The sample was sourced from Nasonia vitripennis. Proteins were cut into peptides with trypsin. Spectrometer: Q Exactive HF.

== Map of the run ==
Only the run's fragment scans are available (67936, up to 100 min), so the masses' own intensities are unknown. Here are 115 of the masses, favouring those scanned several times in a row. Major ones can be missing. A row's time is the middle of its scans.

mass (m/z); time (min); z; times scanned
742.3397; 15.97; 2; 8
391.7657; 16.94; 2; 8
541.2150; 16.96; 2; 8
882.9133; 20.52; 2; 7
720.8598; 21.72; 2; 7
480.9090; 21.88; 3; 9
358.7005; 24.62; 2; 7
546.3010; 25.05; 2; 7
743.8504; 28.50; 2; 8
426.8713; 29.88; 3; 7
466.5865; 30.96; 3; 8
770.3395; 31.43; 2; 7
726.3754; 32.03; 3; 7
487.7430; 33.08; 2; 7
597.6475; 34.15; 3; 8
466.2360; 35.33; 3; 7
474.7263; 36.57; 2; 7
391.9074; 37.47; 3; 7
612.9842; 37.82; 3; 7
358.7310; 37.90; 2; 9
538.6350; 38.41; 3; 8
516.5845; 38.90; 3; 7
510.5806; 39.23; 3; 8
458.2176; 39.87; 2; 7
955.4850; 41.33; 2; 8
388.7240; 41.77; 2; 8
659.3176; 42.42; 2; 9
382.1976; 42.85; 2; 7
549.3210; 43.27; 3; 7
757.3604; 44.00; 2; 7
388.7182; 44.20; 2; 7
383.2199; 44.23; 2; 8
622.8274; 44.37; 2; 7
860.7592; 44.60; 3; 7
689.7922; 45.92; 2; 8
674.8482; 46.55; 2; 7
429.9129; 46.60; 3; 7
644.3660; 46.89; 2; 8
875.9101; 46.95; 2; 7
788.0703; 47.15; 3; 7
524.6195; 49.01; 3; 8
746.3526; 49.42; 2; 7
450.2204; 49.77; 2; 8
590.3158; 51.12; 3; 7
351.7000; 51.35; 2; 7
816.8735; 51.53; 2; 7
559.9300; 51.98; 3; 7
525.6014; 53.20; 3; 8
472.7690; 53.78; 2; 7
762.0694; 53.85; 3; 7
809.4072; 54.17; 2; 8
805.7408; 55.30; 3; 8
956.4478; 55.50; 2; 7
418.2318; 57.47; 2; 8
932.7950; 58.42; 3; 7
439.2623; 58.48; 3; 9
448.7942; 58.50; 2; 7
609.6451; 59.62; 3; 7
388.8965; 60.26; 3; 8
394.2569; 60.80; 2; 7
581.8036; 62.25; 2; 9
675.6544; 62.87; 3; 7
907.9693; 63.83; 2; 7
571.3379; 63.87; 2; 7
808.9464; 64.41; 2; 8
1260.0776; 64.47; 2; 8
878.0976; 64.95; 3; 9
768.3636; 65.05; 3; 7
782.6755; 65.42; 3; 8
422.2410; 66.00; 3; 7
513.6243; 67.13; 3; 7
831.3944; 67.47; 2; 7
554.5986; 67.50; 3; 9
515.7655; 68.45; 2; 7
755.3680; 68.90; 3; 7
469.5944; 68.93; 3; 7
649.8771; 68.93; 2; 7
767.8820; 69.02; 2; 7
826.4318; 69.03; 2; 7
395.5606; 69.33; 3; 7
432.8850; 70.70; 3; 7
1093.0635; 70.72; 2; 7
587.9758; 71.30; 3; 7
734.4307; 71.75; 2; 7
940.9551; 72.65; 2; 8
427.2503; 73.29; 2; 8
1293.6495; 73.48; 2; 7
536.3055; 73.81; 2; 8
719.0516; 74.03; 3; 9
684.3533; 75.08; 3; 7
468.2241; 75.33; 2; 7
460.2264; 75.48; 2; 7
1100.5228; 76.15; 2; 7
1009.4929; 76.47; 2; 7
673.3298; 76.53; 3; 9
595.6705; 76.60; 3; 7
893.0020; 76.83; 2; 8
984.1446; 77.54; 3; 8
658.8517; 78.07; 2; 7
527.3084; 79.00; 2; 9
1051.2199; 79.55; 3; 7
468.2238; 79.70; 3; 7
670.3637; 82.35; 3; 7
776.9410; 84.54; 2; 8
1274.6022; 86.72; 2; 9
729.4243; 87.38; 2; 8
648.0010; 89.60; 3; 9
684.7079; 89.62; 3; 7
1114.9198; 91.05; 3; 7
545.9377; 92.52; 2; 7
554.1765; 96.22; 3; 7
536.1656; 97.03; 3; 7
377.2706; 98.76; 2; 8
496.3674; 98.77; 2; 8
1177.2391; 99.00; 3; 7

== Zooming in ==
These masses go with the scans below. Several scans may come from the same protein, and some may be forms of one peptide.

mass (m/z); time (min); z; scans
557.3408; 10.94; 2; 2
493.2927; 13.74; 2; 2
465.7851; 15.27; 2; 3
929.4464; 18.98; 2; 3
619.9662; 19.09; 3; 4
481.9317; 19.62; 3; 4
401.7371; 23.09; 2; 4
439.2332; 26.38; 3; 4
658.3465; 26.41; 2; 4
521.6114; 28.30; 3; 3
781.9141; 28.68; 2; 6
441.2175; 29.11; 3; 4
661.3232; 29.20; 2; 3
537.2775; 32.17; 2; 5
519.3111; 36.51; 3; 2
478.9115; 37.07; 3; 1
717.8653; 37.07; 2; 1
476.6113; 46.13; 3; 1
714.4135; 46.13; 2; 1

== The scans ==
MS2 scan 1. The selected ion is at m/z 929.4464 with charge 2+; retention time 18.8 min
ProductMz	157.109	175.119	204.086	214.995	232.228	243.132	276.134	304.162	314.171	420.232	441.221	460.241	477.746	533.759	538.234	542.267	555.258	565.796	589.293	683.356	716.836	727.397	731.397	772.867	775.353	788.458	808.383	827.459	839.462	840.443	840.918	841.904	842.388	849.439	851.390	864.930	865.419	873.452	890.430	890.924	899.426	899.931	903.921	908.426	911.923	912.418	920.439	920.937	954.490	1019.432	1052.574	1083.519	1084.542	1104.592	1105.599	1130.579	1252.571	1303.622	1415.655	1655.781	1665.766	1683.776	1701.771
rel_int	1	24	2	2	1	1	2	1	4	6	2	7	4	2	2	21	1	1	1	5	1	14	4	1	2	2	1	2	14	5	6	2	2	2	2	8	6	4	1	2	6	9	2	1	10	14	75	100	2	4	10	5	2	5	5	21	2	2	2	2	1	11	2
Best hit: ELAFQADEDRKNHER
ID confidence: firm
Protein: Myosin heavy chain, muscle (A0A7M7QTN5)
Assignments: 920.937: precursor-NH3(2+); 920.439: precursor-H2O(2+); 175.119: y1; 542.267: y8(2+); 839.462: y6; 1683.776: b14; 864.930: y14(2+); 1083.519: y8; 683.356: y5; 314.171: b3; 477.746: y7(2+); 1019.432: b9; 533.759: y8-NH3(2+); 775.353: b7; 441.221: y3; 1303.622: b11; 954.490: y7; 1252.571: y10-NH3; 842.388: b14(2+); 538.234: y4-NH3; 276.134: internal FQ; 1655.781: a14; 555.258: y4; 1665.766: b14-H2O; 772.867: y12(2+); 589.293: b5; 808.383: y13(2+); 157.109: y1-H2O; 243.132: b2; 304.162: y2

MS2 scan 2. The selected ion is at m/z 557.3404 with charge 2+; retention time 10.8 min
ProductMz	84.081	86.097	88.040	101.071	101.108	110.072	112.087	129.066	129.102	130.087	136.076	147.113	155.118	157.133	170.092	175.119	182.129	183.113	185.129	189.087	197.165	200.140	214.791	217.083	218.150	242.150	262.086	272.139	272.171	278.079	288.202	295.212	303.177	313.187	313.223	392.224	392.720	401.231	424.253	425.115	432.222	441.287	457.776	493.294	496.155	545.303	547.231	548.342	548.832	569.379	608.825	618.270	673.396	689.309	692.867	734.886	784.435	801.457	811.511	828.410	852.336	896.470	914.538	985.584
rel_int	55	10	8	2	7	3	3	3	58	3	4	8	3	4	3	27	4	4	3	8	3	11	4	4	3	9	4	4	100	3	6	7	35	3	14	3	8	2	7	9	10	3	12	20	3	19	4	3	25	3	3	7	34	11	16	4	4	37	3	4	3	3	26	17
Best hit: KAIQKLEQR
ID confidence: firm
Protein: Myosin heavy chain, muscle (A0A7M7QTN5)
Assignments: 84.081: immonium K-NH3; 801.457: y6; 303.177: y2; 673.396: y5; 175.119: y1; 914.538: y7; 548.832: precursor-NH3(2+); 493.294: y8(2+); 545.303: y4; 985.584: y8; 313.223: b3; 457.776: y7(2+); 200.140: b2; 86.097: immonium L/I; 432.222: y3; 242.150: internal IQ; 392.720: y6-NH3(2+); 101.108: a1; 295.212: b3-H2O; 424.253: b4-NH3; 784.435: y6-NH3; 157.133: internal AI-CO; 183.113: b2-NH3; 182.129: b2-H2O; 569.379: b5; 392.224: y6-H2O(2+); 811.511: b7; 313.187: internal AIQ; 441.287: b4; 548.342: precursor-H2O(2+); 185.129: internal AI; 112.087: immonium R-NH3; 401.231: y6(2+); 101.071: immonium Q

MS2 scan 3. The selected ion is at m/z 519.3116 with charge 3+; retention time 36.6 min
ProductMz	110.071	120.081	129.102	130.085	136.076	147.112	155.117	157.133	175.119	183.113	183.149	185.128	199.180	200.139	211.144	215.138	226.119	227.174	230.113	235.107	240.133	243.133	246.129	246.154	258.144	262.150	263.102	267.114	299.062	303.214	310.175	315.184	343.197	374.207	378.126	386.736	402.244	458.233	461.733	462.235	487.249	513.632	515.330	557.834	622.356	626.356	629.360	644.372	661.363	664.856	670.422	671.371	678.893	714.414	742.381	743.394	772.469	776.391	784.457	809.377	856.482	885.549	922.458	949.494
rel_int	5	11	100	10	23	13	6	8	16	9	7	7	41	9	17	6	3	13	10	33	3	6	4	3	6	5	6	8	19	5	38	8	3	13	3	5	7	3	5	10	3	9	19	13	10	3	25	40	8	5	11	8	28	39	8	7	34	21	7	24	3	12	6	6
Best hit: KALETQIKELQVR
ID confidence: firm
Protein: Myosin heavy chain, muscle (A0A7M7QTN5)
Assignments: 644.372: y5; 714.414: y12(2+); 772.469: y6; 678.893: y11(2+); 515.330: y4; 175.119: y1; 557.834: y9(2+); 885.549: y7; 622.356: y10(2+); 513.632: precursor-NH3(3+); 183.113: b2-NH3; 200.139: b2; 671.371: b6; 784.457: b7; 402.244: y3; 386.736: y6(2+); 626.356: y5-H2O; 343.197: internal TQI

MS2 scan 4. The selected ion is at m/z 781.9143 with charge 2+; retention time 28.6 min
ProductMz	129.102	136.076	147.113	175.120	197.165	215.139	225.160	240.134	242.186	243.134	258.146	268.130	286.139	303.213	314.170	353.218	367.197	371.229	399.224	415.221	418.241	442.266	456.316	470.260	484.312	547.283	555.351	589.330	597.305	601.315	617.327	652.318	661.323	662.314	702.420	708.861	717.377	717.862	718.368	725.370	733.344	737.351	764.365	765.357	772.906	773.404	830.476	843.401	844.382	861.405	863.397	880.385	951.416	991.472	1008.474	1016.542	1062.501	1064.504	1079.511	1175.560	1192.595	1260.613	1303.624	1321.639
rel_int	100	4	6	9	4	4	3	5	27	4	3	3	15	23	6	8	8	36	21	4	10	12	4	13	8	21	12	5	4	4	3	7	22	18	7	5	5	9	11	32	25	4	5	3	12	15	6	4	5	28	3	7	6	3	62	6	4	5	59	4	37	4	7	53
Best hit: IKELAFQADEDRK
ID confidence: firm
Protein: Myosin heavy chain, muscle (A0A7M7QTN5)
Assignments: 129.102: y1-H2O; 1008.474: y8; 1079.511: y9; 1321.639: y11; 1192.595: y10; 371.229: b3; 725.370: y12(2+); 861.405: y7; 242.186: b2; 733.344: y6; 303.213: y2; 661.323: y11(2+); 547.283: y4; 662.314: y5; 773.404: precursor-NH3(2+); 442.266: internal KELA; 555.351: b5; 772.906: precursor-H2O(2+); 418.241: y3; 484.312: b4; 353.218: b3-H2O; 702.420: b6; 652.318: y11-H2O(2+); 1303.624: y11-H2O; 1016.542: b9; 314.170: internal ELA; 147.113: y1; 830.476: b7; 240.134: internal KE-H2O; 844.382: y7-NH3; 708.861: b12(2+); 215.139: internal EL-CO; 1175.560: y10-NH3; 1260.613: b11; 243.134: internal EL; 456.316: a4; 843.401: y7-H2O; 225.160: b2-NH3; 258.146: internal KE

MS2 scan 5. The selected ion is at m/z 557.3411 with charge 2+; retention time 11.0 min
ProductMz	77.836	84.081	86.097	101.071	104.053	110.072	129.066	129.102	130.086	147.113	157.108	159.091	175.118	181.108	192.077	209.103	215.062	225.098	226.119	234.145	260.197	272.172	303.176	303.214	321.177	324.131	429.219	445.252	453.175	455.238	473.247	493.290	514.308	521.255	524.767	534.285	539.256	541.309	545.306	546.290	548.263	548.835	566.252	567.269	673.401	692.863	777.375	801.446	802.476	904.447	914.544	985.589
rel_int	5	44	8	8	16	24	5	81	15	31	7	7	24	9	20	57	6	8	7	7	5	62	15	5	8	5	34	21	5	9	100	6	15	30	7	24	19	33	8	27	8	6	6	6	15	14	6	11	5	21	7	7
Same precursor as scan 2 and at about the same time. The peaks in common include that scan's y1, y2, y4, y5, y6, y7, y8 and y8(2+).
Best hit: KAIQKLEQR
ID confidence: good
Protein: Myosin heavy chain, muscle (A0A7M7QTN5)
Assignments: 84.081: immonium K-NH3; 175.118: y1; 303.176: y2; 673.401: y5; 801.446: y6; 101.071: immonium Q; 545.306: y4; 86.097: immonium L/I; 157.108: y1-H2O; 914.544: y7; 985.589: y8; 548.835: precursor-NH3(2+); 493.290: y8(2+)
Looks chimeric with: AHDEIPQSSK [z=2] - 147.113: y1; 209.103: b2; 234.145: y2; 321.177: y3; 324.131: b3; 453.175: b4; 546.290: y5

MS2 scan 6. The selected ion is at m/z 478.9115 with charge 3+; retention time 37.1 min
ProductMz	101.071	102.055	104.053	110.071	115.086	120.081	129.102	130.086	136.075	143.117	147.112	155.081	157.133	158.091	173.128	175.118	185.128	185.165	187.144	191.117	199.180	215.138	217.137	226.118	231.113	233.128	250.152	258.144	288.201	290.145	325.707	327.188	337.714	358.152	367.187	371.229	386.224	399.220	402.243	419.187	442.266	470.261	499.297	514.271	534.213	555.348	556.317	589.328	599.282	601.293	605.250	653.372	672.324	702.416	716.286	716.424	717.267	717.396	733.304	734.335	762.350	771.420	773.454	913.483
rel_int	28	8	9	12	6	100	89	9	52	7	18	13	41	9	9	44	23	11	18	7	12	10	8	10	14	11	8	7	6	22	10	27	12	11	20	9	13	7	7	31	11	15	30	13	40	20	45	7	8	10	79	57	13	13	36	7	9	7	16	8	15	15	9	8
Compared with scan 4, this peptide measures about 128.10 Da lighter. Shared peaks include that scan's b3, b5 and b6. Shifted by that mass: that scan's y2 to 175.118 (y1 here), y3 to 290.145 (y2 here), y4 to 419.187 (y3 here), y5 to 534.213 (y4 here), y6 to 605.250 (y5 here).
Best hit: IKELAFQADEDR
ID confidence: firm
Protein: Myosin heavy chain, muscle (A0A7M7QTN5)
Assignments: 120.081: immonium F; 605.250: y5; 175.118: y1; 534.213: y4; 716.286: y6-NH3; 419.187: y3; 101.071: immonium Q; 290.145: y2; 555.348: b5; 733.304: y6; 702.416: b6; 442.266: internal KELA; 358.152: y6-H2O(2+); 158.091: y1-NH3; 371.229: b3; 102.055: immonium E
Looks chimeric with: QFDKPYPGPNIR [z=3] - 288.201: y2; 402.243: y3; 499.297: y4; 556.317: y5; 653.372: y6; 913.483: y8

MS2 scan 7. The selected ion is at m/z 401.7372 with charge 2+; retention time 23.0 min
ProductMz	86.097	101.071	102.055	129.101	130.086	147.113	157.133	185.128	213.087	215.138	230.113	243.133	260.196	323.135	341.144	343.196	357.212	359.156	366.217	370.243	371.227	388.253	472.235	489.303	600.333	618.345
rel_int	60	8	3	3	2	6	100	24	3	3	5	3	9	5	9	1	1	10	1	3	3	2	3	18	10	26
Best hit: ALETQIK
ID confidence: firm
Protein: Myosin heavy chain, muscle (A0A7M7QTN5)
Assignments: 157.133: a2; 86.097: immonium L/I; 618.345: y5; 185.128: b2; 489.303: y4; 359.156: internal ETQ; 600.333: y5-H2O; 341.144: internal ETQ-H2O; 260.196: y2; 101.071: immonium Q; 147.113: y1; 230.113: internal TQ; 129.101: y1-H2O; 215.138: internal LE-CO; 243.133: internal LE; 371.227: y3-NH3; 102.055: immonium E; 370.243: y3-H2O; 388.253: y3; 130.086: y1-NH3; 366.217: y6(2+); 357.212: y6-H2O(2+); 343.196: internal TQI

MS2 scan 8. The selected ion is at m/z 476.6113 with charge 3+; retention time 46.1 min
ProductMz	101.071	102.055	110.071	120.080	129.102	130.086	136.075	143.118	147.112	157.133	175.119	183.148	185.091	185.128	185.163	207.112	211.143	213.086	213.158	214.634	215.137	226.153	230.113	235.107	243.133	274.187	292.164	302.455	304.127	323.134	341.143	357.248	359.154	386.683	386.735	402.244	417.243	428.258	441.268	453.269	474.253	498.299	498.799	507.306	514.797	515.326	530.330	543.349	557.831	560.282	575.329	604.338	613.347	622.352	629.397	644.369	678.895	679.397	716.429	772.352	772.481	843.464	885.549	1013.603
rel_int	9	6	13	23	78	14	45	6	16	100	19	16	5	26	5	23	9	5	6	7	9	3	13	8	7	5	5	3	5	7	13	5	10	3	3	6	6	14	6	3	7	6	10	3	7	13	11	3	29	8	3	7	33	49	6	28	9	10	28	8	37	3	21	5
Compared with scan 3, the neutral mass is about 128.10 Da lighter. Recurring here: scan 3's y3, y4, y5, y6(2+), y7, y9(2+), y10(2+) and y11(2+).
Best hit: ALETQIKELQVR
ID confidence: firm
Protein: Myosin heavy chain, muscle (A0A7M7QTN5)
Assignments: 157.133: a2; 622.352: y10(2+); 613.347: y10-H2O(2+); 557.831: y9(2+); 644.369: y5; 185.128: b2; 885.549: y7; 175.119: y1; 515.326: y4; 341.143: internal ETQ-H2O; 230.113: internal TQ; 498.799: y8-NH3(2+); 679.397: y11(2+) M+1; 359.154: internal ETQ; 101.071: immonium Q; 215.137: internal LE-CO; 678.895: y11(2+); 243.133: internal LE; 102.055: immonium E; 402.244: y3; 498.299: y4-NH3; 274.187: y2; 1013.603: y8; 507.306: y8(2+); 386.735: y6(2+)

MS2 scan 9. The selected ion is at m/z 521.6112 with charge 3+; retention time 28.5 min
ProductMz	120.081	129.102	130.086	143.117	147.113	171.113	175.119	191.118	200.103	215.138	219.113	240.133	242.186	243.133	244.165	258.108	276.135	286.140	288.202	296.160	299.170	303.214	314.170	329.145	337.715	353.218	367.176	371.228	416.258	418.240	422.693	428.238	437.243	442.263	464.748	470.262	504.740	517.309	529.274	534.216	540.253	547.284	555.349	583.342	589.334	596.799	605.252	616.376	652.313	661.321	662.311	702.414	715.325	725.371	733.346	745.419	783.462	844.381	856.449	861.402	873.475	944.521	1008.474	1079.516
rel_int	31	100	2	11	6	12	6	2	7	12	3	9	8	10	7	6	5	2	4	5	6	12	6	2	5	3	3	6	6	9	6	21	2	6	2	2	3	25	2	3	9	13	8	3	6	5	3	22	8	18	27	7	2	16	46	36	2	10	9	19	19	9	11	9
The same neutral mass as scan 4, in a different charge state and at about the same time. Recurring here: that scan's y4, y5, y6, y7, y8, y9, y11(2+) and y12(2+).
Best hit: IKELAFQADEDRK
ID confidence: firm
Protein: Myosin heavy chain, muscle (A0A7M7QTN5)
Assignments: 129.102: y1-H2O; 733.346: y6; 120.081: immonium F; 662.311: y5; 861.402: y7; 661.321: y11(2+); 725.371: y12(2+); 547.284: y4; 303.214: y2; 215.138: internal EL-CO; 1008.474: y8; 844.381: y7-NH3; 243.133: internal EL; 540.253: y9(2+); 1079.516: y9; 418.240: y3; 652.313: y11-H2O(2+); 555.349: b5; 242.186: b2; 200.103: internal QA; 702.414: b6; 314.170: internal ELA; 371.228: b3; 422.693: y7-NH3(2+); 442.263: internal KELA; 147.113: y1; 276.135: internal FQ; 296.160: internal ELA-H2O; 596.799: y10(2+); 219.113: internal AF; 504.740: y8(2+); 353.218: b3-H2O; 367.176: y6(2+); 191.118: internal AF-CO; 529.274: y4-H2O; 130.086: y1-NH3
Looks chimeric with: VAQEVTQLR [z=2] - 171.113: b2; 175.119: y1; 288.202: y2; 299.170: b3; 416.258: y3; 517.309: y4; 616.376: y5; 745.419: y6; 873.475: y7

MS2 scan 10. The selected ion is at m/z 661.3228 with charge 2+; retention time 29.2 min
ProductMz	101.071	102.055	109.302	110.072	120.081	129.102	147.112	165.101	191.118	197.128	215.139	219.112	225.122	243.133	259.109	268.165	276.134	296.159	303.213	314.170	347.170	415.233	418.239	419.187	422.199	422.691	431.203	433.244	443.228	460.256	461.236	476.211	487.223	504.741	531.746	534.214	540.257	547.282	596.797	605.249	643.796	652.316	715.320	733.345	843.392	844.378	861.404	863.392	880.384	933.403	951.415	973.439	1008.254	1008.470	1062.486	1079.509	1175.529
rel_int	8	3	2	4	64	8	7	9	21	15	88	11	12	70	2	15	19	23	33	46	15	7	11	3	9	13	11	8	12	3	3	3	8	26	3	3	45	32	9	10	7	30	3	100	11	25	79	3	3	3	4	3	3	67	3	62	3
Compared with scan 9, the neutral mass is about 241.18 Da lighter. The peaks in common include scan 9's y4, y6, y7, y8, y8(2+), y9, y9(2+) and y10(2+). Shifted by that mass: that scan's b5 to 314.170 (b3 here), b6 to 461.236 (b4 here).
Best hit: ELAFQADEDRK
ID confidence: firm
Protein: Myosin heavy chain, muscle (A0A7M7QTN5)
Assignments: 733.345: y6; 215.139: a2; 861.404: y7; 243.133: b2; 1008.470: y8; 120.081: immonium F; 1079.509: y9; 314.170: b3; 540.257: y9(2+); 303.213: y2; 547.282: y4; 652.316: precursor-H2O(2+); 504.741: y8(2+); 844.378: y7-NH3; 296.159: b3-H2O; 191.118: internal AF-CO; 276.134: internal FQ; 347.170: internal AFQ; 422.691: y7-NH3(2+); 443.228: b4-H2O; 225.122: b2-H2O; 843.392: y7-H2O; 219.112: internal AF; 431.203: y7(2+); 418.239: y3; 422.199: y7-H2O(2+); 596.797: y10(2+); 129.102: y1-H2O; 101.071: immonium Q; 433.244: a4; 147.112: y1; 460.256: internal LAFQ; 461.236: b4; 531.746: y9-NH3(2+); 102.055: a1; 1175.529: b10; 1062.486: y9-NH3

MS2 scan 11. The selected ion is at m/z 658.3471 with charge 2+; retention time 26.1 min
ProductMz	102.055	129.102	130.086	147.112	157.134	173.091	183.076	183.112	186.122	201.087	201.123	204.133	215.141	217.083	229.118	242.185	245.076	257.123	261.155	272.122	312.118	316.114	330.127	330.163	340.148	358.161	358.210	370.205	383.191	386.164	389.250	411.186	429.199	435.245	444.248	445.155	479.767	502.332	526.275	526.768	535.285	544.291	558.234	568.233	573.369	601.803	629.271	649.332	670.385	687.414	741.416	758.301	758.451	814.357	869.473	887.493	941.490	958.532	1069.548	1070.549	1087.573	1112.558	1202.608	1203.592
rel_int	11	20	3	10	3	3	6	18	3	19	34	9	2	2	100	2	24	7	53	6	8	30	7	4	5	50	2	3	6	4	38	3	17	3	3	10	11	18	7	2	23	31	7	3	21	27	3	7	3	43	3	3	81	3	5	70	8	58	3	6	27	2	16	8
Best hit: LDEAEANALKGGK
ID confidence: firm
Protein: Myosin heavy chain, muscle (A0A7M7QTN5)
Assignments: 229.118: b2; 758.451: y8; 887.493: y9; 958.532: y10; 261.155: y3; 358.161: b3; 687.414: y7; 389.250: y4; 201.123: a2; 544.291: y11(2+); 316.114: internal DEA; 1087.573: y11; 601.803: y12(2+); 245.076: internal DE; 535.285: y11-H2O(2+); 573.369: y6; 129.102: y1-H2O; 201.087: internal EA; 502.332: y5; 429.199: b4; 1202.608: y12; 479.767: y10(2+); 102.055: immonium E; 445.155: internal DEAE; 147.112: y1; 204.133: y2; 312.118: internal EAE-H2O; 558.234: b5; 257.123: internal ANA; 330.127: internal EAE; 183.076: internal EA-H2O; 1070.549: y11-NH3; 272.122: internal AEA; 340.148: b3-H2O; 330.163: a3; 386.164: internal AEAN; 411.186: b4-H2O; 173.091: internal EA-CO; 629.271: b6; 444.248: y9(2+); 814.357: b8; 186.122: y2-H2O; 370.205: internal ANAL; 670.385: y7-NH3; 435.245: y9-H2O(2+); 130.086: y1-NH3; 217.083: internal DE-CO; 1112.558: b11; 242.185: internal LK

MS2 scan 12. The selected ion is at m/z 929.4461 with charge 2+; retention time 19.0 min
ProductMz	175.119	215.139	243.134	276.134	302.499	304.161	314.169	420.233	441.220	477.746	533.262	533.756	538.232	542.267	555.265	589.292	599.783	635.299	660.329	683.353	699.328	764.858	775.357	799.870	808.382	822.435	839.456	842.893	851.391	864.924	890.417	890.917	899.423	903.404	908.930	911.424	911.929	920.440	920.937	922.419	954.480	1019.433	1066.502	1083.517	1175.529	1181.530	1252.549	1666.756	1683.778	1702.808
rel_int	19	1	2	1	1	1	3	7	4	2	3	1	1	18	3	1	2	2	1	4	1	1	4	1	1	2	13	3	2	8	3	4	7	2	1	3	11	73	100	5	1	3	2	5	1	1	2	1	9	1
Same precursor as scan 1 and at about the same time. The peaks in common include that scan's y5, y6, y7, y7(2+), y8, y8(2+), y13(2+) and y14(2+).
Best hit: ELAFQADEDRKNHER
ID confidence: firm
Protein: Myosin heavy chain, muscle (A0A7M7QTN5)
Assignments: 920.937: precursor-NH3(2+); 920.440: precursor-H2O(2+); 175.119: y1; 542.267: y8(2+); 839.456: y6; 1683.778: b14; 864.924: y14(2+); 1083.517: y8; 683.353: y5; 775.357: b7; 441.220: y3; 1019.433: b9; 314.169: b3; 555.265: y4; 533.262: y8-H2O(2+); 635.299: y10(2+); 1066.502: y8-NH3; 243.134: b2; 599.783: y9(2+); 822.435: y6-NH3; 1252.549: y10-NH3; 477.746: y7(2+); 538.232: y4-NH3; 304.161: y2; 215.139: a2; 1181.530: y9-NH3; 799.870: y13-NH3(2+); 808.382: y13(2+); 589.292: b5; 1666.756: b14-NH3; 1175.529: b10; 954.480: y7; 276.134: internal FQ; 533.756: y8-NH3(2+); 699.328: y11(2+); 660.329: b6

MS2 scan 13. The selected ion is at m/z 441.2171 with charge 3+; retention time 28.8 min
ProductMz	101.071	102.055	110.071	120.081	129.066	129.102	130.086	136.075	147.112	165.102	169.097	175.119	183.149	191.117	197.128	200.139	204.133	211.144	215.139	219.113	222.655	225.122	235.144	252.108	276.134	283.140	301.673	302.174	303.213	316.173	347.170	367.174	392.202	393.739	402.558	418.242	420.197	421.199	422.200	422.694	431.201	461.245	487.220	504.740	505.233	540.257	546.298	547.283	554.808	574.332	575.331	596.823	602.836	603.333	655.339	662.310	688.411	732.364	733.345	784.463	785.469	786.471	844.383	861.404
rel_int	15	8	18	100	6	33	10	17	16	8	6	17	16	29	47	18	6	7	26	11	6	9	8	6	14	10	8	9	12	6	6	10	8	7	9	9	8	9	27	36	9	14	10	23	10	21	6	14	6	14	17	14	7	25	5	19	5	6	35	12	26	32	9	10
Same neutral mass as scan 10, in a different charge state and at about the same time. The peaks in common include that scan's y2, y3, y4, y6, y7, y7(2+), y8(2+) and y9(2+).
Best hit: ELAFQADEDRK
ID confidence: firm
Protein: Myosin heavy chain, muscle (A0A7M7QTN5)
Assignments: 120.081: immonium F; 422.694: y7-NH3(2+); 733.345: y6; 129.102: y1-H2O; 191.117: internal AF-CO; 422.200: y7-H2O(2+); 215.139: a2; 504.740: y8(2+); 540.257: y9(2+); 662.310: y5; 147.112: y1; 101.071: immonium Q; 276.134: internal FQ; 547.283: y4; 303.213: y2; 219.113: internal AF; 861.404: y7; 367.174: y6(2+); 130.086: y1-NH3; 431.201: y7(2+); 418.242: y3; 225.122: b2-H2O; 844.383: y7-NH3; 102.055: a1; 347.170: internal AFQ

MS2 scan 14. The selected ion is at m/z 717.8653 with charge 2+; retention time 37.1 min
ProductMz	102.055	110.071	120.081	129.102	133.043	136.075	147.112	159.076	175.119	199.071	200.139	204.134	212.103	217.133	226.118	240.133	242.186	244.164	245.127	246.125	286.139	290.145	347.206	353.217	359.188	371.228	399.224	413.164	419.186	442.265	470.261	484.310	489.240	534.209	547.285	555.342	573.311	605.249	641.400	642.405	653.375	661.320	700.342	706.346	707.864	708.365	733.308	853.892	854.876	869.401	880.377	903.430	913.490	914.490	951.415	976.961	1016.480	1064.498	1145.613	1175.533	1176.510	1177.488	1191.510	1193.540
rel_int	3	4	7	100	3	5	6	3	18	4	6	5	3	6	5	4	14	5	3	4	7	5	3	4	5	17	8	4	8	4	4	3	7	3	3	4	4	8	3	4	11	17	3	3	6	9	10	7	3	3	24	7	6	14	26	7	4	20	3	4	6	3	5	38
Same neutral mass as scan 6, at another charge and at about the same time. Recurring here: that scan's b3, y1, y2, y3, y4, y5 and y6.
Best hit: IKELAFQADEDR
ID confidence: firm
Protein: Myosin heavy chain, muscle (A0A7M7QTN5)
Assignments: 1193.540: y10; 951.415: y8; 880.377: y7; 1064.498: y9; 175.119: y1; 371.228: b3; 661.320: y11(2+); 242.186: b2; 733.308: y6; 419.186: y3; 605.249: y5; 120.081: immonium F; 1176.510: y10-NH3; 290.145: y2; 442.265: internal KELA; 353.217: b3-H2O; 1175.533: y10-H2O; 534.209: y4; 102.055: immonium E; 484.310: b4

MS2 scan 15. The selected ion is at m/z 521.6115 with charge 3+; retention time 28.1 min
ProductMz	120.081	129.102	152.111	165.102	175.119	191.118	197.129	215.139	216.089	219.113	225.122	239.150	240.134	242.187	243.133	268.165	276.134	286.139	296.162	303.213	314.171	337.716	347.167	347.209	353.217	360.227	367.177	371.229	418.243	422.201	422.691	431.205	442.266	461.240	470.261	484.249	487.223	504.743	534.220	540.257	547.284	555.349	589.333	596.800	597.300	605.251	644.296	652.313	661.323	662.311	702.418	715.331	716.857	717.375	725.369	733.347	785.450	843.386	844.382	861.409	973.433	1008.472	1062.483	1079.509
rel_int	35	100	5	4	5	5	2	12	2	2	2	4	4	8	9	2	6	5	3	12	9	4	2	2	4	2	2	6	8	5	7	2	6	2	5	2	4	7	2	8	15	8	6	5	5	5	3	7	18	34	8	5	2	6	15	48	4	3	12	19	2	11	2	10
Same precursor as scan 9 and at about the same time. Shared peaks include scan 9's y7, y8, y8(2+), y9, y9(2+), y10(2+), y11(2+) and y12(2+).
Best hit: IKELAFQADEDRK
ID confidence: firm
Protein: Myosin heavy chain, muscle (A0A7M7QTN5)
Assignments: 129.102: y1-H2O; 733.347: y6; 120.081: immonium F; 662.311: y5; 861.409: y7; 661.323: y11(2+); 547.284: y4; 725.369: y12(2+); 303.213: y2; 844.382: y7-NH3; 215.139: internal EL-CO; 1008.472: y8; 1079.509: y9; 243.133: internal EL; 314.171: internal ELA; 418.243: y3; 242.187: b2; 555.349: b5; 702.418: b6; 540.257: y9(2+); 652.313: y11-H2O(2+); 504.743: y8(2+); 422.691: y7-NH3(2+); 371.229: b3; 442.266: internal KELA; 276.134: internal FQ; 597.300: y10(2+) M+1; 715.331: y6-H2O; 596.800: y10(2+); 422.201: y7-H2O(2+); 152.111: y2(2+); 191.118: internal AF-CO; 353.217: b3-H2O; 296.162: internal ELA-H2O; 843.386: y7-H2O; 644.296: y5-H2O; 225.122: internal EL-H2O; 367.177: y6(2+); 716.857: y12-NH3(2+); 219.113: internal AF; 1062.483: y9-NH3; 431.205: y7(2+); 461.240: internal ELAF

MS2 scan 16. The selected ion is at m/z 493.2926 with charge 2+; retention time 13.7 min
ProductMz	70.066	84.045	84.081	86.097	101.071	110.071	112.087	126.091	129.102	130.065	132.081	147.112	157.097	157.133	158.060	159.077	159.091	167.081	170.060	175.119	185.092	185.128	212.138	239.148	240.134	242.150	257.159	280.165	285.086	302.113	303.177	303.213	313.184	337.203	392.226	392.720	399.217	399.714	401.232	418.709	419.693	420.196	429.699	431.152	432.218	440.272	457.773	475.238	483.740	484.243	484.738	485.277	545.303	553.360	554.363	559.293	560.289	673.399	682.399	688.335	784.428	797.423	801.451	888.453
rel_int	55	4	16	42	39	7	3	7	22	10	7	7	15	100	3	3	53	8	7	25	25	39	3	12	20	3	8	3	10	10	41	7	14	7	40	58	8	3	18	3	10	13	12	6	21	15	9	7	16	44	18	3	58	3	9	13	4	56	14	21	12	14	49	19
Compared with scan 2, the neutral mass is about 128.10 Da lighter. Shared peaks include scan 2's y1, y2, y3, y4, y5, y6, y6(2+) and y7(2+). Shifted by that mass: that scan's b3 to 185.128 (b2 here), b4 to 313.184 (b3 here).
Best hit: AIQKLEQR
ID confidence: firm
Protein: Myosin heavy chain, muscle (A0A7M7QTN5)
Assignments: 157.133: a2; 392.720: y6-NH3(2+); 545.303: y4; 673.399: y5; 801.451: y6; 86.097: immonium L/I; 303.177: y2; 392.226: y6-H2O(2+); 185.128: b2; 101.071: immonium Q; 175.119: y1; 432.218: y3; 401.232: y6(2+); 84.081: immonium K-NH3; 313.184: b3; 784.428: y6-NH3; 457.773: y7(2+); 554.363: b5; 257.159: internal QK; 337.203: y5(2+); 84.045: immonium E-H2O; 242.150: internal IQ; 112.087: immonium R-NH3; 212.138: b4-H2O(2+)
Looks chimeric with: WDEIHRK [z=2] - 147.112: y1; 302.113: b2; 303.213: y2; 431.152: b3; 440.272: y3; 553.360: y4; 682.399: y5; 797.423: y6

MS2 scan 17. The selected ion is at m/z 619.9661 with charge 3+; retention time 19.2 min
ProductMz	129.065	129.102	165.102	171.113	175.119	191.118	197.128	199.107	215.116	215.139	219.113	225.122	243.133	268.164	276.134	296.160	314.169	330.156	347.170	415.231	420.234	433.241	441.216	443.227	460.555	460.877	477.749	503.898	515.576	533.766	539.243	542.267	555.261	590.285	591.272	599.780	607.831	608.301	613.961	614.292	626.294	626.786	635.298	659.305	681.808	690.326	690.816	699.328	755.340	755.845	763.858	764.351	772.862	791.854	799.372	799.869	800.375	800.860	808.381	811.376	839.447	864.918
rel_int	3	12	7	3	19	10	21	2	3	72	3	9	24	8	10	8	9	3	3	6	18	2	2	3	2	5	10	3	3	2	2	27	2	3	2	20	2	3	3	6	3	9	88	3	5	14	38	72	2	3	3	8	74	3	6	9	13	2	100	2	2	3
Same neutral mass as scan 12, in a different charge state and at about the same time. Shared peaks include that scan's y6, y7(2+), y8(2+), y9(2+), y10(2+), y11(2+), y13(2+) and y14(2+).
Best hit: ELAFQADEDRKNHER
ID confidence: firm
Protein: Myosin heavy chain, muscle (A0A7M7QTN5)
Assignments: 808.381: y13(2+); 635.298: y10(2+); 772.862: y12(2+); 215.139: a2; 699.328: y11(2+); 690.816: y11-NH3(2+); 542.267: y8(2+); 243.133: b2; 599.780: y9(2+); 175.119: y1; 420.234: y6(2+); 690.326: y11-H2O(2+); 800.375: y13-NH3(2+) M+1; 477.749: y7(2+); 276.134: internal FQ; 191.118: internal AF-CO; 799.869: y13-NH3(2+); 626.786: y10-NH3(2+); 225.122: b2-H2O; 314.169: b3; 296.160: b3-H2O; 764.351: y12-NH3(2+); 799.372: y13-H2O(2+); 614.292: precursor-NH3(3+); 626.294: y10-H2O(2+); 219.113: internal AF; 347.170: internal AFQ; 763.858: y12-H2O(2+); 864.918: y14(2+); 613.961: precursor-H2O(3+); 515.576: y12(3+); 443.227: b4-H2O; 839.447: y6; 555.261: y4; 591.272: y9-NH3(2+); 441.216: y3

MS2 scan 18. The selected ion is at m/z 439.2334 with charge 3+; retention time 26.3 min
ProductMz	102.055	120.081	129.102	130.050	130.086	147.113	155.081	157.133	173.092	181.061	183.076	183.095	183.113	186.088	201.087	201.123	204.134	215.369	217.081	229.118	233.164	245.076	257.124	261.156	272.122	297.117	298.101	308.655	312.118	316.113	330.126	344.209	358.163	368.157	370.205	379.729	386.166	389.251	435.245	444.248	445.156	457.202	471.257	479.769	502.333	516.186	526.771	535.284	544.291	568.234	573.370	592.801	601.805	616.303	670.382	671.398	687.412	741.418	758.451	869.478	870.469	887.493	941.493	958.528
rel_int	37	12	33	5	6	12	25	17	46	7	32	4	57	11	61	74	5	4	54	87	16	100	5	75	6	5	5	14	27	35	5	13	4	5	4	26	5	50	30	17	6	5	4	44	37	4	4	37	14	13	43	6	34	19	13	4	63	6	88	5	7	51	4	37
Same neutral mass as scan 11, in a different charge state and at about the same time. Shared peaks include scan 11's y7, y8, y9, y9(2+), y10, y10(2+), y11(2+) and y12(2+).
Best hit: LDEAEANALKGGK
ID confidence: firm
Protein: Myosin heavy chain, muscle (A0A7M7QTN5)
Assignments: 245.076: internal DE; 758.451: y8; 229.118: b2; 261.156: y3; 201.123: a2; 687.412: y7; 201.087: internal EA; 217.081: internal DE-CO; 887.493: y9; 389.251: y4; 173.092: internal EA-CO; 479.769: y10(2+); 573.370: y6; 535.284: y11-H2O(2+); 958.528: y10; 502.333: y5; 102.055: immonium E; 316.113: internal DEA; 601.805: y12(2+); 129.102: y1-H2O; 183.076: internal EA-H2O; 435.245: y9-H2O(2+); 312.118: internal EAE-H2O; 379.729: y8(2+); 444.248: y9(2+); 544.291: y11(2+); 670.382: y7-NH3; 344.209: y7(2+); 147.113: y1; 186.088: internal AN; 870.469: y9-NH3; 592.801: y12-H2O(2+); 130.086: y1-NH3; 445.156: internal DEAE; 741.418: y8-NH3; 272.122: internal AEA; 869.478: y9-H2O; 386.166: internal AEAN; 298.101: internal DEA-H2O; 257.124: internal ANA; 330.126: internal EAE; 204.134: y2; 358.163: b3; 370.205: internal ANAL; 941.493: y10-NH3; 471.257: y10-NH3(2+)

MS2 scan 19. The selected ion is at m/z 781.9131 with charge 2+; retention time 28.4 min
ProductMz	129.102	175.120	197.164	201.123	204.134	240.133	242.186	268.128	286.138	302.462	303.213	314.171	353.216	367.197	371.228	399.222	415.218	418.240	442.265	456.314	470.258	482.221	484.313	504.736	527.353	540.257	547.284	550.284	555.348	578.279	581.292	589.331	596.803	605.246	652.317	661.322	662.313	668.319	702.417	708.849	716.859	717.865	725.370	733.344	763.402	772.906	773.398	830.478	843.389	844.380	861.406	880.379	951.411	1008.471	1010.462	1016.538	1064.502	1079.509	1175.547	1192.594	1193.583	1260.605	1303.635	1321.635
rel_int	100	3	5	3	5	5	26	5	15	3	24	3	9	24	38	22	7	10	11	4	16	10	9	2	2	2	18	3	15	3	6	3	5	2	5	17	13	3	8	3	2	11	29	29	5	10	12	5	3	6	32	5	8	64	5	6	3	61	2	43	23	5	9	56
The same neutral mass as scan 9, in a different charge state and at about the same time. Recurring here: scan 9's y7, y8, y8(2+), y9, y9(2+), y10(2+), y11(2+) and y12(2+).
Best hit: IKELAFQADEDRK
ID confidence: firm
Protein: Myosin heavy chain, muscle (A0A7M7QTN5)
Assignments: 129.102: y1-H2O; 1008.471: y8; 1079.509: y9; 1321.635: y11; 1192.594: y10; 371.228: b3; 861.406: y7; 733.344: y6; 725.370: y12(2+); 242.186: b2; 303.213: y2; 547.284: y4; 661.322: y11(2+); 555.348: b5; 662.313: y5; 773.398: precursor-NH3(2+); 442.265: internal KELA; 418.240: y3; 772.906: precursor-H2O(2+); 1303.635: y11-H2O; 353.216: b3-H2O; 484.313: b4; 702.417: b6; 844.380: y7-NH3; 1016.538: b9; 830.478: b7; 652.317: y11-H2O(2+); 1260.605: b11; 596.803: y10(2+); 456.314: a4; 314.171: internal ELA; 843.389: y7-H2O; 708.849: b12(2+); 540.257: y9(2+); 527.353: a5; 716.859: y12-NH3(2+); 504.736: y8(2+)

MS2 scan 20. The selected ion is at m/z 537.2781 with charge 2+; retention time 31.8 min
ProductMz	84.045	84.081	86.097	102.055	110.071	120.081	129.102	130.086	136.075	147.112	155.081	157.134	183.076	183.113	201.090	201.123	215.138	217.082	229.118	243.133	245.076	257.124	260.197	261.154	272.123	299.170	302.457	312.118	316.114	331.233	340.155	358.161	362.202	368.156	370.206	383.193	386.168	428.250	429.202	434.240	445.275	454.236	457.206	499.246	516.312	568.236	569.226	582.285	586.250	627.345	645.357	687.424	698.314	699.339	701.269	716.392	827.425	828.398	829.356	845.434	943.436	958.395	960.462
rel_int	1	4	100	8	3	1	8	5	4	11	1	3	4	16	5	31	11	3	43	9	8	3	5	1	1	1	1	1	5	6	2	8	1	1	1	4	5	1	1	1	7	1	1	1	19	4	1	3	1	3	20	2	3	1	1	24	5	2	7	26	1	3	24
Against scan 18, this peptide measures about 242.14 Da lighter. Shared peaks include that scan's b2, b3 and y1. Moved by the same mass: that scan's y5 to 260.197 (y2 here), y6 to 331.233 (y3 here), y7 to 445.275 (y4 here), y8 to 516.312 (y5 here), y9 to 645.357 (y6 here).
Best hit: LDEAEANALK
ID confidence: firm
Protein: Myosin heavy chain, muscle (A0A7M7QTN5)
Assignments: 86.097: immonium L/I; 229.118: b2; 201.123: a2; 845.434: y8; 716.392: y7; 960.462: y9; 645.357: y6; 516.312: y5; 147.112: y1; 129.102: y1-H2O; 245.076: internal DE; 358.161: b3; 102.055: immonium E; 445.275: y4; 331.233: y3; 827.425: y8-H2O; 260.197: y2; 130.086: y1-NH3; 386.168: internal AEAN; 316.114: internal DEA; 84.081: immonium K-NH3; 257.124: internal ANA; 217.082: internal DE-CO; 627.345: y6-H2O; 84.045: immonium E-H2O; 429.202: b4; 428.250: y4-NH3; 370.206: internal ANAL; 299.170: internal NAL; 943.436: y9-NH3; 272.123: internal AEA

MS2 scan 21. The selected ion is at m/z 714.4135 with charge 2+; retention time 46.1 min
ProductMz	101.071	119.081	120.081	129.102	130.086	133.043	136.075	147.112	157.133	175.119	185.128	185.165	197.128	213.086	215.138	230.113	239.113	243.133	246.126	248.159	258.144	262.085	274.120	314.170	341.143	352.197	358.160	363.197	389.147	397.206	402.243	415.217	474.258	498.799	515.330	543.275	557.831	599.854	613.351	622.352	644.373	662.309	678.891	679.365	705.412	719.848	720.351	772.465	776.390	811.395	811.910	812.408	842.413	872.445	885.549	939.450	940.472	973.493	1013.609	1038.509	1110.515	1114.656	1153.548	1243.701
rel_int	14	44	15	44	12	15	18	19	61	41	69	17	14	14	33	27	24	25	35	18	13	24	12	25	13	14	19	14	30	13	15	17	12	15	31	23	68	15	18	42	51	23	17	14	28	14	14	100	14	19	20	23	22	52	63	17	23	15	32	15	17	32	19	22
The same neutral mass as scan 8, at another charge and at about the same time. Shared peaks include scan 8's y3, y4, y5, y7, y8, y9(2+), y10(2+) and y11(2+).
Best hit: ALETQIKELQVR
ID confidence: firm
Protein: Myosin heavy chain, muscle (A0A7M7QTN5)
Assignments: 772.465: y6; 185.128: b2; 557.831: y9(2+); 885.549: y7; 157.133: a2; 644.373: y5; 622.352: y10(2+); 175.119: y1; 1114.656: y9; 1013.609: y8; 515.330: y4; 705.412: precursor-H2O(2+); 230.113: internal TQ; 314.170: b3; 543.275: b5; 1243.701: y10; 613.351: y10-H2O(2+); 678.891: y11(2+); 415.217: b4; 402.243: y3; 498.799: y8-NH3(2+); 101.071: immonium Q; 397.206: b4-H2O; 258.144: internal KE
Looks chimeric with: IEDVTPIPSDSTR [z=2] - 243.133: b2; 358.160: b3; 363.197: y3; 662.309: y6; 872.445: y8; 973.493: y9

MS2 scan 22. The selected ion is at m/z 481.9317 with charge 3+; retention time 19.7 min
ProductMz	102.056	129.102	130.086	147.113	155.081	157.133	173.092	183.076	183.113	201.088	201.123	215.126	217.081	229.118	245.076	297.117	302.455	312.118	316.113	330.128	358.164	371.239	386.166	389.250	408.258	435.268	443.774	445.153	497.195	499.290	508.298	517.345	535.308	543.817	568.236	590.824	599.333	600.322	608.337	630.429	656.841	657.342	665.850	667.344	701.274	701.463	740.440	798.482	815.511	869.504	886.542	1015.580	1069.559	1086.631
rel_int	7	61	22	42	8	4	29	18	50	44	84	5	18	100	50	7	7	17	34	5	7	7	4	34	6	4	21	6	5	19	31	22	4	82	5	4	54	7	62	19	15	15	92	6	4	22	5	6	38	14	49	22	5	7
Against scan 11, this peptide measures about 128.09 Da heavier. The peaks in common include scan 11's b2, b3 and y1. Moved by the same mass: scan 11's y3 to 389.250 (y4 here), y4 to 517.345 (y5 here), y5 to 630.429 (y6 here), y6 to 701.463 (y7 here), y7 to 815.511 (y8 here).
Best hit: LDEAEANALKGGKK
ID confidence: firm
Protein: Myosin heavy chain, muscle (A0A7M7QTN5)
Assignments: 229.118: b2; 665.850: y13(2+); 201.123: a2; 543.817: y11(2+); 608.337: y12(2+); 129.102: y1-H2O; 599.333: y12-H2O(2+); 245.076: internal DE; 886.542: y9; 201.088: internal EA; 147.113: y1; 815.511: y8; 316.113: internal DEA; 389.250: y4; 508.298: y10(2+); 173.092: internal EA-CO; 1015.580: y10; 701.463: y7; 517.345: y5; 130.086: y1-NH3; 443.774: y9(2+); 630.429: y6; 499.290: y10-H2O(2+); 183.076: internal EA-H2O; 217.081: internal DE-CO; 312.118: internal EAE-H2O; 657.342: y13-NH3(2+); 656.841: y13-H2O(2+); 1086.631: y11; 358.164: b3; 371.239: y4-H2O; 102.056: immonium E; 445.153: internal DEAE; 408.258: y8(2+); 798.482: y8-NH3; 330.128: internal EAE; 386.166: internal AEAN; 535.308: y11-NH3(2+)

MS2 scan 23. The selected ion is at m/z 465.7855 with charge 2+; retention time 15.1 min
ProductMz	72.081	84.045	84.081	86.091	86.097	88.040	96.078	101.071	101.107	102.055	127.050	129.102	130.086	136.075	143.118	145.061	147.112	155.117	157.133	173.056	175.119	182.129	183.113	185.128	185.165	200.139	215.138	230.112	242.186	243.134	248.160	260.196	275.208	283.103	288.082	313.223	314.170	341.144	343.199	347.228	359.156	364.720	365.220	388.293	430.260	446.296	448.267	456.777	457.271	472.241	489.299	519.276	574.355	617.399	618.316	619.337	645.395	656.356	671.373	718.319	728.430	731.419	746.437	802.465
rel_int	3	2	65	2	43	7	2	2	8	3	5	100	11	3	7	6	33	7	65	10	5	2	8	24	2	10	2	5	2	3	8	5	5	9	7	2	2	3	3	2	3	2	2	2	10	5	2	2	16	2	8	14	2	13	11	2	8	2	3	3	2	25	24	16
Best hit: unknown
Part of the spectrum fits: DGDAQVVTK [z=2] - 147.112: y1; 173.056: b2; 248.160: y2; 288.082: b3; 347.228: y3; 446.296: y4; 574.355: y5; 645.395: y6

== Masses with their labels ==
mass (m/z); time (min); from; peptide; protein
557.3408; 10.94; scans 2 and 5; KAIQKLEQR; Myosin heavy chain, muscle (A0A7M7QTN5)
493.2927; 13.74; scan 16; AIQKLEQR; Myosin heavy chain, muscle (A0A7M7QTN5)
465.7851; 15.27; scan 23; unlabelled; -
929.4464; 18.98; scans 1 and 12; ELAFQADEDRKNHER; Myosin heavy chain, muscle (A0A7M7QTN5)
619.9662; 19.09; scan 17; ELAFQADEDRKNHER; Myosin heavy chain, muscle (A0A7M7QTN5)
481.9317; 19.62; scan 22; LDEAEANALKGGKK; Myosin heavy chain, muscle (A0A7M7QTN5)
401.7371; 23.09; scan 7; ALETQIK; Myosin heavy chain, muscle (A0A7M7QTN5)
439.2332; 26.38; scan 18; LDEAEANALKGGK; Myosin heavy chain, muscle (A0A7M7QTN5)
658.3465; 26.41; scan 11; LDEAEANALKGGK; Myosin heavy chain, muscle (A0A7M7QTN5)
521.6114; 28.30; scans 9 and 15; IKELAFQADEDRK; Myosin heavy chain, muscle (A0A7M7QTN5)
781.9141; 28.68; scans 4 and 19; IKELAFQADEDRK; Myosin heavy chain, muscle (A0A7M7QTN5)
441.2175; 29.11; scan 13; ELAFQADEDRK; Myosin heavy chain, muscle (A0A7M7QTN5)
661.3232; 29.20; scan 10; ELAFQADEDRK; Myosin heavy chain, muscle (A0A7M7QTN5)
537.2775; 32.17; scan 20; LDEAEANALK; Myosin heavy chain, muscle (A0A7M7QTN5)
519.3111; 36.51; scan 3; KALETQIKELQVR; Myosin heavy chain, muscle (A0A7M7QTN5)
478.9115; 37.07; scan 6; IKELAFQADEDR; Myosin heavy chain, muscle (A0A7M7QTN5)
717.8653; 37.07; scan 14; IKELAFQADEDR; Myosin heavy chain, muscle (A0A7M7QTN5)
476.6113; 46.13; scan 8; ALETQIKELQVR; Myosin heavy chain, muscle (A0A7M7QTN5)
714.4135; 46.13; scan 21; ALETQIKELQVR; Myosin heavy chain, muscle (A0A7M7QTN5)

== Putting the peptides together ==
- Scans 1, 2, 3, 4, 5, 6, 7, 8, 9, 10, 11, 12, 13, 14, 15, 16, 17, 18, 19, 20, 21 and 22: 12 peptides of Myosin heavy chain, muscle (A0A7M7QTN5). These scans cover residues 1786-1820 and 1849-1865 of its 1965 residues.